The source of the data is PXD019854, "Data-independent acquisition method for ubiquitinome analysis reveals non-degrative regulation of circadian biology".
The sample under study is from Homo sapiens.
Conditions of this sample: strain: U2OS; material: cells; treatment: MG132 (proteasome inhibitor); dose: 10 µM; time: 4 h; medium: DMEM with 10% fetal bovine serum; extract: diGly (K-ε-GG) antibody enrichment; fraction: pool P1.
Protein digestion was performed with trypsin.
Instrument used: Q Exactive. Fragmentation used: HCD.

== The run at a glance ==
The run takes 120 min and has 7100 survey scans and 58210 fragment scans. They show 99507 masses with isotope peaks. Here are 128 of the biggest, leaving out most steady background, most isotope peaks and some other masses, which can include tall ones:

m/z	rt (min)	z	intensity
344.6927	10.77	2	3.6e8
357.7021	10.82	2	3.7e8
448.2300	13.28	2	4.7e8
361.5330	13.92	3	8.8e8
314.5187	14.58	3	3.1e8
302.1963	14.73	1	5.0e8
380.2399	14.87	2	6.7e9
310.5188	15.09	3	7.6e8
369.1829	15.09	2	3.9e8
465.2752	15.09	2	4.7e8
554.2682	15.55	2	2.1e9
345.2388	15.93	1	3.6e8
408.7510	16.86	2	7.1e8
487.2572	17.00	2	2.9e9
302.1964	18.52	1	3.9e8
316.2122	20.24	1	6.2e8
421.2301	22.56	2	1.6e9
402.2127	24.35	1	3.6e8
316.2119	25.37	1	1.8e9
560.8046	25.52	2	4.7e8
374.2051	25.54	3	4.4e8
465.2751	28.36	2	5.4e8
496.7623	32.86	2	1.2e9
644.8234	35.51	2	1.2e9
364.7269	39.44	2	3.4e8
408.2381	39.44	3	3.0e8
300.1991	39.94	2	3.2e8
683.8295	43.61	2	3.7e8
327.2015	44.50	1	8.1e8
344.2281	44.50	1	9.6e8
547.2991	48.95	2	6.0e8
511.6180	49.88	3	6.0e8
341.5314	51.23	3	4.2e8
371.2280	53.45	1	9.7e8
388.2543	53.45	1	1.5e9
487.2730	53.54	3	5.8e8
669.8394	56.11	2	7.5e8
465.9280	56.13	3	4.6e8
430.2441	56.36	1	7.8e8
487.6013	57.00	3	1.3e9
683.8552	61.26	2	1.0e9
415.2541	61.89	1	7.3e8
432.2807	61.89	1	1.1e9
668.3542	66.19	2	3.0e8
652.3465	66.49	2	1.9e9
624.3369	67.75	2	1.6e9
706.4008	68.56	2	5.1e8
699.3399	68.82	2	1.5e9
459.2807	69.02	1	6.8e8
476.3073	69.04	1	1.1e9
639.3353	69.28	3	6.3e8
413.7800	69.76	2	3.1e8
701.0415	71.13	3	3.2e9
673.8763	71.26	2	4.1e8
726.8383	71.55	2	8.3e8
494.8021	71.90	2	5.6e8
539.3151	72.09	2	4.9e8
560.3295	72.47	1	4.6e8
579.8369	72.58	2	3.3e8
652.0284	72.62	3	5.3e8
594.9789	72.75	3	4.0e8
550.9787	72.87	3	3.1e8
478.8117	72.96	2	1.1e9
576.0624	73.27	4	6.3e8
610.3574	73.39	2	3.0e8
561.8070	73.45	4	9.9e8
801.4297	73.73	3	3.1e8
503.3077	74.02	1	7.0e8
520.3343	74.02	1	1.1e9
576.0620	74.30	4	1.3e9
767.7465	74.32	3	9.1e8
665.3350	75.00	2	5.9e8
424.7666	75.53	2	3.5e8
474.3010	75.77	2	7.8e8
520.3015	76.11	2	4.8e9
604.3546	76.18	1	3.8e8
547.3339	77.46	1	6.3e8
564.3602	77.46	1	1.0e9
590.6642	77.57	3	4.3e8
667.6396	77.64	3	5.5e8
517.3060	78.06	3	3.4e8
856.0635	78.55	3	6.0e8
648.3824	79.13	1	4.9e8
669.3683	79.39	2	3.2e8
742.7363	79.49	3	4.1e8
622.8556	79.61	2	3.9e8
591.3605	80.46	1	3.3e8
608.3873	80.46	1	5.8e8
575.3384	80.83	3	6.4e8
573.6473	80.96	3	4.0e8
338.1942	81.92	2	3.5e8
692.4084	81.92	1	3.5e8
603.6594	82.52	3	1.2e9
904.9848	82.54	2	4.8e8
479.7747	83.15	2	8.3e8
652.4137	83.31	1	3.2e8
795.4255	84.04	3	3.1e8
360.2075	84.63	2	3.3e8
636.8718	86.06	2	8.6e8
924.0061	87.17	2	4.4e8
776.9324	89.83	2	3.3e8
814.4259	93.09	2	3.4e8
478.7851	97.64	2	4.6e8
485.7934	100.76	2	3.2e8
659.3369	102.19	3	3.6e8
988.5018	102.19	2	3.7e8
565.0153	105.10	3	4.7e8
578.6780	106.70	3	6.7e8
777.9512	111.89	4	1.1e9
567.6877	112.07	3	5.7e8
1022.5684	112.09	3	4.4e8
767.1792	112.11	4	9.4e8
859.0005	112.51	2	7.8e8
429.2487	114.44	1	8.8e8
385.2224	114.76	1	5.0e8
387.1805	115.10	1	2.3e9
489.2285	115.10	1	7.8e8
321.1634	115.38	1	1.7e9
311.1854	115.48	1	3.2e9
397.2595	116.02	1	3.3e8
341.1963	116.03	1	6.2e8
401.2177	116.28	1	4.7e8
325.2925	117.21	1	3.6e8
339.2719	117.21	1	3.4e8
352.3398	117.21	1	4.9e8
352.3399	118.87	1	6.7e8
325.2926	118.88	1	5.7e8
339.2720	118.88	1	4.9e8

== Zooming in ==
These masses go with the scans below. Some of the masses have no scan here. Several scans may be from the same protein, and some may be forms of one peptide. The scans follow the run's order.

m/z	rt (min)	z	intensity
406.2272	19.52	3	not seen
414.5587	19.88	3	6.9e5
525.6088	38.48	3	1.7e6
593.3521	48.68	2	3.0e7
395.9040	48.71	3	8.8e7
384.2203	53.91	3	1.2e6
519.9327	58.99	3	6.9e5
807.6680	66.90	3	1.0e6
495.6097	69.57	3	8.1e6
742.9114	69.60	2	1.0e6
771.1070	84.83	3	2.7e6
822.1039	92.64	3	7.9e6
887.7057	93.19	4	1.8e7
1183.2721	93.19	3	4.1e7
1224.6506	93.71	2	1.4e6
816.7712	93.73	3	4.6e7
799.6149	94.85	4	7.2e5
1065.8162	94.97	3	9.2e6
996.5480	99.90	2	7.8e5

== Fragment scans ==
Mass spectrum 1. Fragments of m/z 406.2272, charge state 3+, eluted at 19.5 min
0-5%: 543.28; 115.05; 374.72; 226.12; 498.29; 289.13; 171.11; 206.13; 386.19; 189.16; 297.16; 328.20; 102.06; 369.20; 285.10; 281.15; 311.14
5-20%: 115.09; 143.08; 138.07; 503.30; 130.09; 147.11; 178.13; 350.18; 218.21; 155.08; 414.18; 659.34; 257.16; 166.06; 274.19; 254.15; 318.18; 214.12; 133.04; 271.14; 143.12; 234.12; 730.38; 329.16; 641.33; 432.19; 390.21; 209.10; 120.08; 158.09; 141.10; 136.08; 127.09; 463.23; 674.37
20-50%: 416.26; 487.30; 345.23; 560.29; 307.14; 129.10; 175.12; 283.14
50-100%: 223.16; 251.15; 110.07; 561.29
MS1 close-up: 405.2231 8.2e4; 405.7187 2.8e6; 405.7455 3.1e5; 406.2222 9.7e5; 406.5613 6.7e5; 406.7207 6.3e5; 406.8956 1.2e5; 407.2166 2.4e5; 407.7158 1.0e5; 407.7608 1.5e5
Peak annotations:
158.09 → y1-NH3
175.12 → y1
214.12 → internal-AAA
257.16 → y2-NH3
274.19 → y2
328.20 → y3-NH3
345.23 → y3
416.26 → y4
487.30 → y5
641.33 → b5-H2O
659.34 → b5
730.38 → b6
Candidates, best first: {"LK[GG]SDTAAAAVR": "99%"}
Source protein: Ubiquitin-like modifier-activating enzyme 1 (UBA1, P22314)

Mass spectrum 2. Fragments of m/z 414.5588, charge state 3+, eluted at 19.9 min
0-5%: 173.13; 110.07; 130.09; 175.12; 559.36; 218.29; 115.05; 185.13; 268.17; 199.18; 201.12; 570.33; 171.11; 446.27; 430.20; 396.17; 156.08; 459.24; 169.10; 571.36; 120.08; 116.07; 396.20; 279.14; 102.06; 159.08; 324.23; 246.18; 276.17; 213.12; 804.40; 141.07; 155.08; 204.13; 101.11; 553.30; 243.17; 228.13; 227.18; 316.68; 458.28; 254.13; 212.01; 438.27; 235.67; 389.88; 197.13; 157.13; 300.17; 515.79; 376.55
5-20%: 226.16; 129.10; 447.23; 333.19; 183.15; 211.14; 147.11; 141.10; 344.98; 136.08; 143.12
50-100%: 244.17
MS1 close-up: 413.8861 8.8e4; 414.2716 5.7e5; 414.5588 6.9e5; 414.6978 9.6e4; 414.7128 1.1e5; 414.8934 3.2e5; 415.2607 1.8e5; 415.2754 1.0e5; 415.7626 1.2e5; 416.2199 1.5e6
Peak annotations:
175.12 → y1
183.15 → a2
211.14 → b2
276.17 → y2
324.23 → b3
333.19 → y3
430.20 → y4-NH3
438.27 → b4
447.23 → y4
553.30 → b5
804.40 → y6
Candidates, best first: {"PLLNDK[GG]NGTR": "99%"}
Source protein: Protein NDRG3 (NDRG3, Q9UGV2)

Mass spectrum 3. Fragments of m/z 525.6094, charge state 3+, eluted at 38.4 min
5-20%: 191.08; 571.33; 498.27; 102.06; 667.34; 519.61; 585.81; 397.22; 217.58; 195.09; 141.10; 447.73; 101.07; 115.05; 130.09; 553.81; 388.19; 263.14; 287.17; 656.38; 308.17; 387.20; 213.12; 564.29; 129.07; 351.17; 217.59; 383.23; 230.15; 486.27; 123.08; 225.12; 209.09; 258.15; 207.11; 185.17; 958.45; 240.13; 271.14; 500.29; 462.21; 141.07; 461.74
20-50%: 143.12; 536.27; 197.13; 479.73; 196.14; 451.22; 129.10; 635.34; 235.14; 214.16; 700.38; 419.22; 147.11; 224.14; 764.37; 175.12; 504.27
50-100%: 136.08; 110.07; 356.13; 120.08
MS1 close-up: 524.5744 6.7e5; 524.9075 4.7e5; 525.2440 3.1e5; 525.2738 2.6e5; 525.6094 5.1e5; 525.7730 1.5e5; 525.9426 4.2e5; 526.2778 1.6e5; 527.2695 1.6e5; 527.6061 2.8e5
Peak annotations:
101.07 → a1
102.06 → immonium E
110.07 → immonium H
136.08 → immonium Y
175.12 → y1
195.09 → internal-GH
214.16 → a2
224.14 → b2-H2O
225.12 → b2-NH3
235.14 → internal-YV-CO
263.14 → internal-YV
308.17 → internal-LGH
387.20 → b3-H2O
388.19 → b3-NH3
397.22 → b7-H2O 2+
419.22 → y6-CH4SO 2+
447.73 → y7-CH4SO 2+
451.22 → y6 2+
461.74 → b8-H2O 2+
479.73 → y7 2+
486.27 → b4-H2O
500.29 → y3-CH4SO
504.27 → y8-CH4SO 2+
519.61 → precursor-H2O 3+
536.27 → y8 2+
553.81 → y9-CH4SO 2+
564.29 → y3
571.33 → y4-CH4SO
585.81 → y9 2+
635.34 → y4
656.38 → b6-H2O
667.34 → y10 2+
700.38 → y5-CH4SO
764.37 → y5
958.45 → y7
Candidates, best first: {"QLYVLGHEAM[Oxidation]K[GG]R": "99%"}
Source protein: Ubiquitin-like modifier-activating enzyme 1 (UBA1, P22314)

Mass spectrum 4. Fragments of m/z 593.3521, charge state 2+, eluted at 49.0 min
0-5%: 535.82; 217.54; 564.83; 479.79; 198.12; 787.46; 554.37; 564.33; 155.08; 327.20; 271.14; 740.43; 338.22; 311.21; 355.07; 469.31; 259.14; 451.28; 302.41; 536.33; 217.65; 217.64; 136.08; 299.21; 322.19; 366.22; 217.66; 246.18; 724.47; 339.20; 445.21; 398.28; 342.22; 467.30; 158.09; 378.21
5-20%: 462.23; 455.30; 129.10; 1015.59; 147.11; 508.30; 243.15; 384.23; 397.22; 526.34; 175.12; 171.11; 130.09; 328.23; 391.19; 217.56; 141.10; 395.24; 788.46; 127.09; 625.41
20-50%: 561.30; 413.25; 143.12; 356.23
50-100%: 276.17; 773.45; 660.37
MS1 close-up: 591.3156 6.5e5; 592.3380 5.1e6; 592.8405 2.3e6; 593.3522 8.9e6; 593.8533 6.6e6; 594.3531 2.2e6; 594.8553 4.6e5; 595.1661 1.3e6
Peak annotations:
143.12 → a2
158.09 → y1-NH3
171.11 → b2
175.12 → y1
259.14 → y2-NH3
276.17 → y2
328.23 → internal-IK[GG]-CO
356.23 → internal-IK[GG]
391.19 → y3
395.24 → b3-H2O
413.25 → b3
445.21 → y4-NH3
455.30 → internal-K[GG]LV
462.23 → y4
469.31 → internal-IK[GG]L
508.30 → y8 2+
526.34 → b4
554.37 → internal-K[GG]LVV
561.30 → y5
625.41 → b5
660.37 → y6
724.47 → b6
773.45 → y7
1015.59 → y8
Candidates, best first: {"GIK[GG]LVVADTR": "99%"}
Source protein: Ubiquitin-like modifier-activating enzyme 1 (UBA1, P22314)

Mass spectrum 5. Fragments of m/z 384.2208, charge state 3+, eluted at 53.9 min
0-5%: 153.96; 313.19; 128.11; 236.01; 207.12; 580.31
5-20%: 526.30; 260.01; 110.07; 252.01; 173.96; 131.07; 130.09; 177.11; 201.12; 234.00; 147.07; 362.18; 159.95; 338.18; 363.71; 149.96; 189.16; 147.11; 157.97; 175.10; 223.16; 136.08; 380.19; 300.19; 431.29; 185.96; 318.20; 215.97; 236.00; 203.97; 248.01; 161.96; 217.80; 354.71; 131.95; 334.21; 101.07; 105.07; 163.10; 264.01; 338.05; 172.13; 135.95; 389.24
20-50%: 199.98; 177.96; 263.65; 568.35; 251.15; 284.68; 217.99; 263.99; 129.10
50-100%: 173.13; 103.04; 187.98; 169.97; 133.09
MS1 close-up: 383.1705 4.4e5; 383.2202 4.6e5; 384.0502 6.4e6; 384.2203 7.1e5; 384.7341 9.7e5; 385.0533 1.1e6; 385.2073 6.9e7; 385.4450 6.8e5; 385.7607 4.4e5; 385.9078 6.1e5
Peak annotations: none
Candidates, best first: unassigned

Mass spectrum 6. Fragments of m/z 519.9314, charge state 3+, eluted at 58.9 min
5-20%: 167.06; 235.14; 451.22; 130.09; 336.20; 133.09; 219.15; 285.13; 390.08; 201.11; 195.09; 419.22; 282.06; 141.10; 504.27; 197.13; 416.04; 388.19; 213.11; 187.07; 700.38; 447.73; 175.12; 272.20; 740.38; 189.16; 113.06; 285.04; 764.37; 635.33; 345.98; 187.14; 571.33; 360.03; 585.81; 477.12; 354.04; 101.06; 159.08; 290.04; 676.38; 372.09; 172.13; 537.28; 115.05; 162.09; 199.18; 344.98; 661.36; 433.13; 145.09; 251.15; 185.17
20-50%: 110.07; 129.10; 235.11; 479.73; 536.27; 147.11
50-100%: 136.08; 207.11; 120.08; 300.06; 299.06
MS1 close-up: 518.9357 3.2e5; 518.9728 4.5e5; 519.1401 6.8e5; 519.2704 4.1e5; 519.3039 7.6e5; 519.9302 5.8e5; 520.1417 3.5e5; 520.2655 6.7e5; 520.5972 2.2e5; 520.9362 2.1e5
Compared with scan 3, this peptide measures about 17.03 Da lighter. The peaks in common include scan 3's y1, y4, y5, y6 2+, y7 2+, y8 2+ and y9 2+.
Peak annotations:
110.07 → immonium H
136.08 → immonium Y
175.12 → y1
197.13 → a2
207.11 → b2-H2O
388.19 → b3
419.22 → y6-CH4SO 2+
447.73 → y7-CH4SO 2+
451.22 → y6 2+
479.73 → y7 2+
504.27 → y8-CH4SO 2+
536.27 → y8 2+
571.33 → y4-CH4SO
585.81 → y9 2+
635.33 → y4
700.38 → y5-CH4SO
764.37 → y5
Candidates, best first: {"[Gln->pyro-Glu]-QLYVLGHEAM[Oxidation]K[GG]R": "99%"}
Source protein: Ubiquitin-like modifier-activating enzyme 1 (UBA1, P22314)

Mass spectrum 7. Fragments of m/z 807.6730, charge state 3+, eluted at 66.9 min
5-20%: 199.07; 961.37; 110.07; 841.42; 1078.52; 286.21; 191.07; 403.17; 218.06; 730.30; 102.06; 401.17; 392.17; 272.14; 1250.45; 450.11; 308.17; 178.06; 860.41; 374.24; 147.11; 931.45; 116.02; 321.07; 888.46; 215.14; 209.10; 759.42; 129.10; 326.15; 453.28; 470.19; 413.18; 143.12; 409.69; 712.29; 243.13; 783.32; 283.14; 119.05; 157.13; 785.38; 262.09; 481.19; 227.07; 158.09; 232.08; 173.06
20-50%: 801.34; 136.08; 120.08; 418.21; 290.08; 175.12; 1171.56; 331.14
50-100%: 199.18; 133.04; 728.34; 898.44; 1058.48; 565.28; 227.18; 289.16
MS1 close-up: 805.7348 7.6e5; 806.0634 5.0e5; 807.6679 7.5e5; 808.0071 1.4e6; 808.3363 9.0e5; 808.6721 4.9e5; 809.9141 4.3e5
Peak annotations:
102.06 → immonium E
110.07 → immonium H
120.08 → immonium F
133.04 → immonium C(cam)
136.08 → immonium Y
158.09 → y1-NH3
175.12 → y1
215.14 → internal-EL-CO
218.06 → internal-C[Carbamidomethyl]G
232.08 → internal-AC[Carbamidomethyl]
243.13 → internal-EL
262.09 → internal-C[Carbamidomethyl]E-CO
272.14 → y2-NH3
283.14 → y4 2+
289.16 → y2
290.08 → internal-C[Carbamidomethyl]E
321.07 → internal-C[Carbamidomethyl]C[Carbamidomethyl]
326.15 → b3
331.14 → internal-LC[Carbamidomethyl]G
392.17 → b8-H2O 2+
401.17 → b8 2+
403.17 → internal-C[Carbamidomethyl]EL
413.18 → b4
418.21 → y3
450.11 → internal-C[Carbamidomethyl]C[Carbamidomethyl]E
481.19 → b9 2+
565.28 → y4
712.29 → b7-H2O
728.34 → y5
730.30 → b7
783.32 → b8-H2O
801.34 → b8
841.42 → y6
898.44 → y7
961.37 → b9
1058.48 → y8
1171.56 → y9
1250.45 → b11
Candidates, best first: {"TSHSSTEAC[Carbamidomethyl]C[Carbamidomethyl]ELC[Carbamidomethyl]GLYFENR": "99%"}
Source protein: Protein Wiz (WIZ, O95785)

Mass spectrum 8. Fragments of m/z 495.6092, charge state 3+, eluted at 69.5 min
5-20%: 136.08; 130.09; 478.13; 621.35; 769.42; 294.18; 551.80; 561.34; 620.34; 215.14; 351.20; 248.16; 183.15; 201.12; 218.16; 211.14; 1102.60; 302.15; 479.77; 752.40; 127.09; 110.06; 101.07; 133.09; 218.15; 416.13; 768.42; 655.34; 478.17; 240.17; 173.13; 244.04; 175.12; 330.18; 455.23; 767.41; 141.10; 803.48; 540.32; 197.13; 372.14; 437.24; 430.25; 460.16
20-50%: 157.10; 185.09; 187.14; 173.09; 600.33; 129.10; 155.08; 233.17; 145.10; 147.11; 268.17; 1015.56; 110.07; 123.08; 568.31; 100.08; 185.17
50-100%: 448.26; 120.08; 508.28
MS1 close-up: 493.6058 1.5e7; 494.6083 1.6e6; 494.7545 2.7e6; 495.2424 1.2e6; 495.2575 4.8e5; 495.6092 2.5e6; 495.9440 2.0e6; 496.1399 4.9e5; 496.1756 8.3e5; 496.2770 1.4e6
Peak annotations:
120.08 → immonium F
129.10 → y1-H2O
130.09 → y1-NH3
145.10 → a2
147.11 → y1
155.08 → b2-H2O
157.10 → internal-PS-CO
173.09 → b2
183.15 → internal-LP-CO
185.09 → internal-PS
187.14 → internal-TL-CO
197.13 → internal-TL-H2O
211.14 → internal-LP
215.14 → internal-TL
268.17 → b3-H2O
294.18 → y2
302.15 → internal-PGF
351.20 → y3
430.25 → y4-H2O
448.26 → y4
455.23 → internal-PDK[GG]
508.28 → y8 2+
551.80 → y9 2+
561.34 → y5
568.31 → internal-PDK[GG]L
600.33 → y10 2+
752.40 → internal-PSPDK[GG]L
803.48 → y6
1015.56 → y8
1102.60 → y9
Candidates, best first: {"ATLPSPDK[GG]LPGFK": "99%"}
Source protein: Ubiquitin-like modifier-activating enzyme 1 (UBA1, P22314)

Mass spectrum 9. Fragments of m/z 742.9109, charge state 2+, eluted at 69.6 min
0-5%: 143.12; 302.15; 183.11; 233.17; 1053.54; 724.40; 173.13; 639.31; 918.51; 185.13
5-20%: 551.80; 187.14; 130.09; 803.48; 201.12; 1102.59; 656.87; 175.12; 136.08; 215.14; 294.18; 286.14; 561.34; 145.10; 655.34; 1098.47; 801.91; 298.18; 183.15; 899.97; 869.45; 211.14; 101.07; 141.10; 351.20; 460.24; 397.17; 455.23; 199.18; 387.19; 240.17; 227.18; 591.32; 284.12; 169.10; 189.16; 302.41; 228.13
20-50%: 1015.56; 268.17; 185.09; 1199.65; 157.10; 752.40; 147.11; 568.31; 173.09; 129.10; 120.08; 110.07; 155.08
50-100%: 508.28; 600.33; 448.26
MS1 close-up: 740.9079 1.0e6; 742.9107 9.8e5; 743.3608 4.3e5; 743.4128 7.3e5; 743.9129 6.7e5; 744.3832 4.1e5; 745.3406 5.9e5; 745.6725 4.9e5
Same neutral mass as scan 8, in a different charge state and at about the same time. Recurring here: that scan's y4, y5, y6, y8, y8 2+, y9, y9 2+ and y10 2+.
Peak annotations:
120.08 → immonium F
129.10 → y1-H2O
130.09 → y1-NH3
145.10 → a2
147.11 → y1
155.08 → b2-H2O
157.10 → internal-PS-CO
173.09 → b2
183.15 → internal-LP-CO
185.09 → internal-PS
187.14 → internal-TL-CO
211.14 → internal-LP
215.14 → internal-TL
268.17 → b3-H2O
294.18 → y2
298.18 → internal-LPS
302.15 → internal-PGF
351.20 → y3
397.17 → internal-PSPD
448.26 → y4
455.23 → internal-PDK[GG]
508.28 → y8 2+
551.80 → y9 2+
561.34 → y5
568.31 → internal-PDK[GG]L
591.32 → y10-H2O 2+
600.33 → y10 2+
639.31 → internal-PSPDK[GG]
656.87 → y11 2+
752.40 → internal-PSPDK[GG]L
803.48 → y6
918.51 → y7
1015.56 → y8
1102.59 → y9
1199.65 → y10
Candidates, best first: {"ATLPSPDK[GG]LPGFK": "99%"}
Source protein: Ubiquitin-like modifier-activating enzyme 1 (UBA1, P22314)

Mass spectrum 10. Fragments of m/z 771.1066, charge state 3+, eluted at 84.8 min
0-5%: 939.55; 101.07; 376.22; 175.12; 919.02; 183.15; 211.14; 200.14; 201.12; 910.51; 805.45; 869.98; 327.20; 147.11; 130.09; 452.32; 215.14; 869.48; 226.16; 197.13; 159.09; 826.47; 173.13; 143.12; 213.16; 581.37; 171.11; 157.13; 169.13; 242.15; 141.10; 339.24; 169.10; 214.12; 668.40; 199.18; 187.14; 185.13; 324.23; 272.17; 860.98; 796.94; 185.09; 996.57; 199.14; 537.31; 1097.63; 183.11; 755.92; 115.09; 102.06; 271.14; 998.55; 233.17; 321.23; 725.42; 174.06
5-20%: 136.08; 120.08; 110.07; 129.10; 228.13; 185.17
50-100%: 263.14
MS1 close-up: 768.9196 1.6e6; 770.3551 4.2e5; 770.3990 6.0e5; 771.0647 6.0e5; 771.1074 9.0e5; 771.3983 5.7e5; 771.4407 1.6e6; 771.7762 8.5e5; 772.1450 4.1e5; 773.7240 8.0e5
Peak annotations:
101.07 → immonium Q
102.06 → immonium E
120.08 → immonium F
143.12 → internal-LG-CO
171.11 → internal-LG
183.15 → internal-PL-CO
185.17 → internal-VI-CO
187.14 → internal-TL-CO
197.13 → internal-TL-H2O
199.14 → internal-VV
200.14 → internal-VQ-CO
211.14 → internal-PL
213.16 → internal-VI
214.12 → internal-NV
215.14 → internal-TL
226.16 → b2
228.13 → internal-VQ
263.14 → y2
271.14 → internal-GNV
321.23 → b3-H2O
324.23 → internal-PLL
327.20 → internal-VQV
339.24 → b3
376.22 → y3
452.32 → b4
581.37 → b5
668.40 → b6
725.42 → b7
755.92 → b14 2+
796.94 → b15-NH3 2+
805.45 → b15 2+
826.47 → b8
860.98 → b16-NH3 2+
869.48 → b16 2+
869.98 → b16 2+ isotope
910.51 → b17-NH3 2+
919.02 → b17 2+
939.55 → b9
996.57 → b10
1097.63 → b11
Candidates, best first: {"KPLLESGTLGTK[GG]GNVQVVIPF": "99%"}
Source protein: Ubiquitin-like modifier-activating enzyme 1 (UBA1, P22314)

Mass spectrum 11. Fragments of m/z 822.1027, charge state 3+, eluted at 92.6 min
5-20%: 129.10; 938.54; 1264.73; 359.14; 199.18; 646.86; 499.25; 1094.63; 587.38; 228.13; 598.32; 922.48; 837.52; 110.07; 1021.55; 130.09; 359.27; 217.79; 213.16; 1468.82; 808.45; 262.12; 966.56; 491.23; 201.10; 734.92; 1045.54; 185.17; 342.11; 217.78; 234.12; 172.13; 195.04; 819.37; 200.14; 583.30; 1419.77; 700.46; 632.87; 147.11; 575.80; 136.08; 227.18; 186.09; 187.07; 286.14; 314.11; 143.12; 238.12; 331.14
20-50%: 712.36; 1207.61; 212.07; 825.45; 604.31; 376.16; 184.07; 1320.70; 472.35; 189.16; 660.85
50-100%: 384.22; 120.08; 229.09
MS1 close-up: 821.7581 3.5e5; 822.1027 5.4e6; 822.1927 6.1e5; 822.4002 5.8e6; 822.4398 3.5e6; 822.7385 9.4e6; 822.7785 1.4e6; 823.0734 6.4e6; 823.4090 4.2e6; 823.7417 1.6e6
Peak annotations:
110.07 → immonium H
120.08 → immonium F
129.10 → y1-H2O
130.09 → y1-NH3
147.11 → y1
200.14 → y2-H2O
286.14 → internal-VEG
491.23 → y4
575.80 → b10 2+
583.30 → b5
604.31 → b11 2+
660.85 → b12 2+
819.37 → y7
922.48 → b8
1021.55 → b9
1045.54 → y9
1207.61 → b11
1320.70 → b12
1419.77 → b13
Candidates, best first: {"FALNHPELVEGLVLINVDP[Oxidation]C[Carbamidomethyl]AK": "40%"}
Source protein: Protein NDRG3 (NDRG3, Q9UGV2), if the peptide is right

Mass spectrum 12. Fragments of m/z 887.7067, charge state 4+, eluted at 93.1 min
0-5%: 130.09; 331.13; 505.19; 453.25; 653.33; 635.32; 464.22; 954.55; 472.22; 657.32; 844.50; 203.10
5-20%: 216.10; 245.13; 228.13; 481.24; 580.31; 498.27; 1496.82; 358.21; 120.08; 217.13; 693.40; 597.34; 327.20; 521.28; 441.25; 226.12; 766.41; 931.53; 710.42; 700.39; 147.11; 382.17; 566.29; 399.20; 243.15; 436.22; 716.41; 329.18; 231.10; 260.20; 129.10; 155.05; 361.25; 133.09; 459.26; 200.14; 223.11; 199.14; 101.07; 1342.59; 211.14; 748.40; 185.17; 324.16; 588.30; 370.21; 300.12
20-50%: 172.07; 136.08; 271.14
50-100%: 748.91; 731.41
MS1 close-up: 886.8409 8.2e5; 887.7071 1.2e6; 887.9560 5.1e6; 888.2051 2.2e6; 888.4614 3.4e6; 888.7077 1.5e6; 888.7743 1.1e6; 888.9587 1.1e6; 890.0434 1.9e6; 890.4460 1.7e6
Peak annotations:
101.07 → immonium Q
120.08 → immonium F
129.10 → y1-H2O
130.09 → y1-NH3
136.08 → immonium Y
147.11 → y1
155.05 → b2-NH3
172.07 → b2
199.14 → internal-VV
200.14 → internal-VQ-CO
203.10 → internal-TE-CO
211.14 → internal-IP
216.10 → internal-SQ
217.13 → internal-PF-CO
228.13 → internal-VQ
231.10 → internal-TE
243.15 → a3
245.13 → internal-PF
260.20 → y2
271.14 → b3
324.16 → internal-PPE
327.20 → internal-VQV
331.13 → internal-SQD
358.21 → internal-IPF
361.25 → y3
382.17 → b4-NH3
399.20 → b4
459.26 → internal-PFLT
472.22 → internal-PIC[Carbamidomethyl]T
481.24 → b5-NH3
498.27 → b5
521.28 → y4
566.29 → internal-PPEK[GG]
580.31 → b6-NH3
588.30 → internal-PFLTE
597.34 → b6
653.33 → internal-PPEK[GG]S
693.40 → b7-NH3
700.39 → y11 2+
710.42 → b7
731.41 → y6
748.91 → y12 2+
766.41 → internal-PPEK[GG]SI
844.50 → y7
931.53 → y8
954.55 → b9
1496.82 → y12
Candidates, best first: {"GNVQVVIPFLTESYSSSQDPPEK[GG]SIPIC[Carbamidomethyl]TLK": "99%"}
Source protein: Ubiquitin-like modifier-activating enzyme 1 (UBA1, P22314)

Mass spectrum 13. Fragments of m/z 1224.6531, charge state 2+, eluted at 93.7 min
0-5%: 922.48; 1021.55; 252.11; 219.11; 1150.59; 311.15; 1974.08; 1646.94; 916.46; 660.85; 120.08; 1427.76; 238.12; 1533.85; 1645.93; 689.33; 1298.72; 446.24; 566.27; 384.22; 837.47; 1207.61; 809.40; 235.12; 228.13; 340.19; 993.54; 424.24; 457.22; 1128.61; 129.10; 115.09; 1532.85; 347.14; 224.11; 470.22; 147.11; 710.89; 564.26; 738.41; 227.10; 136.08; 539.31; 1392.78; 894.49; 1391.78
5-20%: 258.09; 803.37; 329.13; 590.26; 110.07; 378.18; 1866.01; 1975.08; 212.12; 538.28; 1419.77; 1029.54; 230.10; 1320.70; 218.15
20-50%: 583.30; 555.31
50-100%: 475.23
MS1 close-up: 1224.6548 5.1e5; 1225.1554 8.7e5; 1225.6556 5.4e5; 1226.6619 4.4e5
Peak annotations:
110.07 → immonium H
120.08 → immonium F
129.10 → y1-H2O
147.11 → y1
218.15 → y2
219.11 → b2
224.11 → internal-NH-CO
227.10 → internal-PE
228.13 → internal-LN
230.10 → internal-PC[Carbamidomethyl]-CO
235.12 → internal-HP
252.11 → internal-NH
258.09 → internal-PC[Carbamidomethyl]
329.13 → internal-PC[Carbamidomethyl]A
340.19 → internal-PEL
378.18 → y3
446.24 → b4
457.22 → y4-H2O
475.23 → y4
555.31 → a5
566.27 → b5-NH3
583.30 → b5
590.26 → y5
660.85 → b12 2+
689.33 → y6
803.37 → y7
809.40 → b7
894.49 → a8
916.46 → y8
922.48 → b8
1021.55 → b9
1029.54 → y9
1128.61 → y10
1150.59 → b10
1207.61 → b11
1298.72 → y12
1320.70 → b12
1419.77 → b13
1427.76 → y13
1532.85 → b14
1533.85 → b14 isotope
1645.93 → b15
1646.94 → b15 isotope
1866.01 → y17
1974.08 → b18
1975.08 → b18 isotope
Candidates, best first: {"FALNHPELVEGLVLINVDPC[Carbamidomethyl]AK": "99%"}
Source protein: Protein NDRG3 (NDRG3, Q9UGV2)

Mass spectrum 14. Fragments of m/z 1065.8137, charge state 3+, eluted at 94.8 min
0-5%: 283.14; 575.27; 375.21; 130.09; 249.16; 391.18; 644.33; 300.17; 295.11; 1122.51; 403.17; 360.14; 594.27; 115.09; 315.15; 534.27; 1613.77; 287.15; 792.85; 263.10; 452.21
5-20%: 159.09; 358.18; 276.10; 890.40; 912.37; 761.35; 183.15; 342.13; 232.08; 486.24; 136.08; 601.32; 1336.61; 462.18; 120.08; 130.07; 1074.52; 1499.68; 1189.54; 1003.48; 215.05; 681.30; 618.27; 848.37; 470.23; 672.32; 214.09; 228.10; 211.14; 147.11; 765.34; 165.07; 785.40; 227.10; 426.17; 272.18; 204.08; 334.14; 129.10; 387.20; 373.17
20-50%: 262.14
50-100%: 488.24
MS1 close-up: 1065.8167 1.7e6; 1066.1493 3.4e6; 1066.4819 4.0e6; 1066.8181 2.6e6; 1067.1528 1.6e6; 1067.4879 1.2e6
Peak annotations:
120.08 → immonium F
129.10 → y1-H2O
130.09 → y1-NH3
136.08 → immonium Y
147.11 → y1
159.09 → immonium W
183.15 → internal-PI-CO
204.08 → a2
211.14 → internal-PI
227.10 → internal-PE
232.08 → b2
262.14 → y2
263.10 → internal-FD
272.18 → internal-WL-CO
276.10 → internal-M[Oxidation]Q
287.15 → internal-QW-CO
295.11 → internal-FM[Oxidation]
300.17 → internal-WL
315.15 → internal-QW
334.14 → internal-FDA
342.13 → internal-PED
358.18 → internal-M[Oxidation]PI
373.17 → y3-H2O
387.20 → internal-SGK[GG]
391.18 → y3
403.17 → internal-LEC[Carbamidomethyl]
426.17 → internal-YFD
462.18 → internal-M[Oxidation]QW
470.23 → y4-H2O
486.24 → internal-PIM[Oxidation]Q
488.24 → y4
534.27 → internal-SGK[GG]F
575.27 → internal-IM[Oxidation]QW
594.27 → internal-GK[GG]FM[Oxidation]
601.32 → y5
618.27 → b5
672.32 → internal-PIM[Oxidation]QW
761.35 → y6
765.34 → b6
785.40 → internal-PIM[Oxidation]QWL
848.37 → b7-CH4SO
890.40 → y7
912.37 → b7
1003.48 → y8
1074.52 → y9
1122.51 → b9
1189.54 → y10
1336.61 → y11
1499.68 → y12
Candidates, best first: {"AC[Carbamidomethyl]SGK[GG]FM[Oxidation]PIM[Oxidation]QWLYFDALEC[Carbamidomethyl]LPEDK": "99%"}
Source protein: Ubiquitin-like modifier-activating enzyme 1 (UBA1, P22314)

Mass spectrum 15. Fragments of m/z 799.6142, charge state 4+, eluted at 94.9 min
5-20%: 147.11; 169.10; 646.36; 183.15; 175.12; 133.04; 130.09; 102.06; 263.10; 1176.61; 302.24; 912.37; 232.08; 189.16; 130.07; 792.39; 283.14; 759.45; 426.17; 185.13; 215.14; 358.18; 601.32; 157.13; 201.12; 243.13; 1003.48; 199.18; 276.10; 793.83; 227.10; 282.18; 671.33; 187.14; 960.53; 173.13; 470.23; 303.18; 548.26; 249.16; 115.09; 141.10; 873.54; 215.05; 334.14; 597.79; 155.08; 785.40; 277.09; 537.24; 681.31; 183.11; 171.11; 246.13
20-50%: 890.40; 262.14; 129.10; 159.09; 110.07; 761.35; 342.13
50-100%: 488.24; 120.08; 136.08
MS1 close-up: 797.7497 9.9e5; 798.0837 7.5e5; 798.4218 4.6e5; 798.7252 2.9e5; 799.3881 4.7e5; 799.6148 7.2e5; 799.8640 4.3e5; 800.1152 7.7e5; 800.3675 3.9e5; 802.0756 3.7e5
Same neutral mass as scan 14, in a different charge state and at about the same time. The peaks in common include scan 14's b7, y1, y2, y4, y5, y6, y7 and y8.
Peak annotations:
102.06 → immonium E
120.08 → immonium F
129.10 → y1-H2O
130.09 → y1-NH3
133.04 → immonium C(cam)
136.08 → immonium Y
147.11 → y1
157.13 → internal-AL-CO
159.09 → immonium W
185.13 → internal-AL
215.14 → internal-LE-CO
227.10 → internal-PE
232.08 → b2
243.13 → internal-LE
262.14 → y2
263.10 → internal-FD
276.10 → internal-M[Oxidation]Q
334.14 → internal-FDA
342.13 → internal-PED
358.18 → internal-M[Oxidation]PI
426.17 → internal-YFD
470.23 → y4-H2O
488.24 → y4
601.32 → y5
761.35 → y6
785.40 → internal-PIM[Oxidation]QWL
890.40 → y7
912.37 → b7
1003.48 → y8
Candidates, best first: {"AC[Carbamidomethyl]SGK[GG]FM[Oxidation]PIM[Oxidation]QWLYFDALEC[Carbamidomethyl]LPEDK": "90%"}
Source protein: Ubiquitin-like modifier-activating enzyme 1 (UBA1, P22314)

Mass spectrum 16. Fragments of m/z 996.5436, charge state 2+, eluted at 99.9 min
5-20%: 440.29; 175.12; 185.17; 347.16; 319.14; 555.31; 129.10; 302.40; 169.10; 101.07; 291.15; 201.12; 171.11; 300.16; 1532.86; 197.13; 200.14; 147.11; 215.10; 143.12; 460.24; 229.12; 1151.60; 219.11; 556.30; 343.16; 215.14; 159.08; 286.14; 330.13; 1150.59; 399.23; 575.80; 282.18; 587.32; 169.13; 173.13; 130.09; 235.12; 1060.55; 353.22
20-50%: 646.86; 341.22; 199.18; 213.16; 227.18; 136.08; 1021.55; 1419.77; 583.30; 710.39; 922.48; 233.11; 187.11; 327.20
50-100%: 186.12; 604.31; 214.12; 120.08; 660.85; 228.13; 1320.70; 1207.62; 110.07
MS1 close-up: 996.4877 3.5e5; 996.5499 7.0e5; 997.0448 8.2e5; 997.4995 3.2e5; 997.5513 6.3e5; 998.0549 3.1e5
Compared with scan 13, the neutral mass is about 456.22 Da lighter. Shared peaks include scan 13's b8, b9, b10, b11, b12, b12 2+, b13 and b14. Moved by the same mass: scan 13's y6 to 233.11 (y2 here), y7 to 347.16 (y3 here), y8 to 460.24 (y4 here).
Peak annotations:
110.07 → immonium H
120.08 → immonium F
143.12 → internal-GL-CO
171.11 → internal-GL
185.17 → internal-LV-CO
186.12 → internal-NV-CO
199.18 → internal-LI-CO
200.14 → internal-LN-CO
201.12 → internal-VE-CO
213.16 → internal-LV
214.12 → internal-NV
215.10 → y2-H2O
219.11 → b2
227.18 → internal-LI
228.13 → internal-LN
229.12 → internal-VE
233.11 → y2
235.12 → internal-HP
286.14 → internal-VEG
300.16 → internal-EGL
327.20 → internal-INV
330.13 → y3-NH3
341.22 → internal-LIN
347.16 → y3
399.23 → internal-LVEG
440.29 → internal-VLIN
460.24 → y4
555.31 → a5
556.30 → y5-NH3
575.80 → b10 2+
583.30 → b5
604.31 → b11 2+
660.85 → b12 2+
710.39 → b13 2+
922.48 → b8
1021.55 → b9
1150.59 → b10
1151.60 → b10 isotope
1207.62 → b11
1320.70 → b12
1419.77 → b13
1532.86 → b14
Candidates, best first: {"FALNHPELVEGLVLINVD": "99%"}
Source protein: Protein NDRG3 (NDRG3, Q9UGV2)

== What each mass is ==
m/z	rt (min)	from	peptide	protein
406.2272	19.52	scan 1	LK[GG]SDTAAAAVR	UBA1
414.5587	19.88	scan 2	PLLNDK[GG]NGTR	NDRG3
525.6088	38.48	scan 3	QLYVLGHEAM[Oxidation]K[GG]R	UBA1
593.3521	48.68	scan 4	GIK[GG]LVVADTR	UBA1
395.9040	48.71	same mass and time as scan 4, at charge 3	GIK[GG]LVVADTR	UBA1
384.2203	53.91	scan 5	unlabelled	-
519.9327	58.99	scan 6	[Gln->pyro-Glu]-QLYVLGHEAM[Oxidation]K[GG]R	UBA1
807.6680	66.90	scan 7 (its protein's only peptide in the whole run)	TSHSSTEAC[Carbamidomethyl]C[Carbamidomethyl]ELC[Carbamidomethyl]GLYFENR	WIZ (rests on one peptide)
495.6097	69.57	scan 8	ATLPSPDK[GG]LPGFK	UBA1
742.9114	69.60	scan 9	ATLPSPDK[GG]LPGFK	UBA1
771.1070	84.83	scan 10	KPLLESGTLGTK[GG]GNVQVVIPF	UBA1
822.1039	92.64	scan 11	FALNHPELVEGLVLINVDP[Oxidation]C[Carbamidomethyl]AK (only a guess)	NDRG3, if the peptide is right
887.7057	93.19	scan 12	GNVQVVIPFLTESYSSSQDPPEK[GG]SIPIC[Carbamidomethyl]TLK	UBA1
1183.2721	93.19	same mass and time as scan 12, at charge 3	GNVQVVIPFLTESYSSSQDPPEK[GG]SIPIC[Carbamidomethyl]TLK	UBA1
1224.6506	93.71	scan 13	FALNHPELVEGLVLINVDPC[Carbamidomethyl]AK	NDRG3
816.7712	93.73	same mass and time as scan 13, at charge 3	FALNHPELVEGLVLINVDPC[Carbamidomethyl]AK	NDRG3
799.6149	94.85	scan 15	AC[Carbamidomethyl]SGK[GG]FM[Oxidation]PIM[Oxidation]QWLYFDALEC[Carbamidomethyl]LPEDK	UBA1
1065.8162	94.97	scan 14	AC[Carbamidomethyl]SGK[GG]FM[Oxidation]PIM[Oxidation]QWLYFDALEC[Carbamidomethyl]LPEDK	UBA1
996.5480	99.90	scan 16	FALNHPELVEGLVLINVD	NDRG3

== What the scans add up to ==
- Scans 1, 3, 4, 6, 8, 9, 10, 12, 14 and 15: 7 peptides of Ubiquitin-like modifier-activating enzyme 1 (UBA1, P22314). These scans cover residues 58-69, 183-192, 412-436, 527-537, 593-635 and 831-843 of its 1058 residues.
- Scans 2, 13 and 16: 3 peptides of Protein NDRG3 (NDRG3, Q9UGV2). These scans cover residues 14-23 and 147-168 of its 375 residues. Scan 11 may belong here too.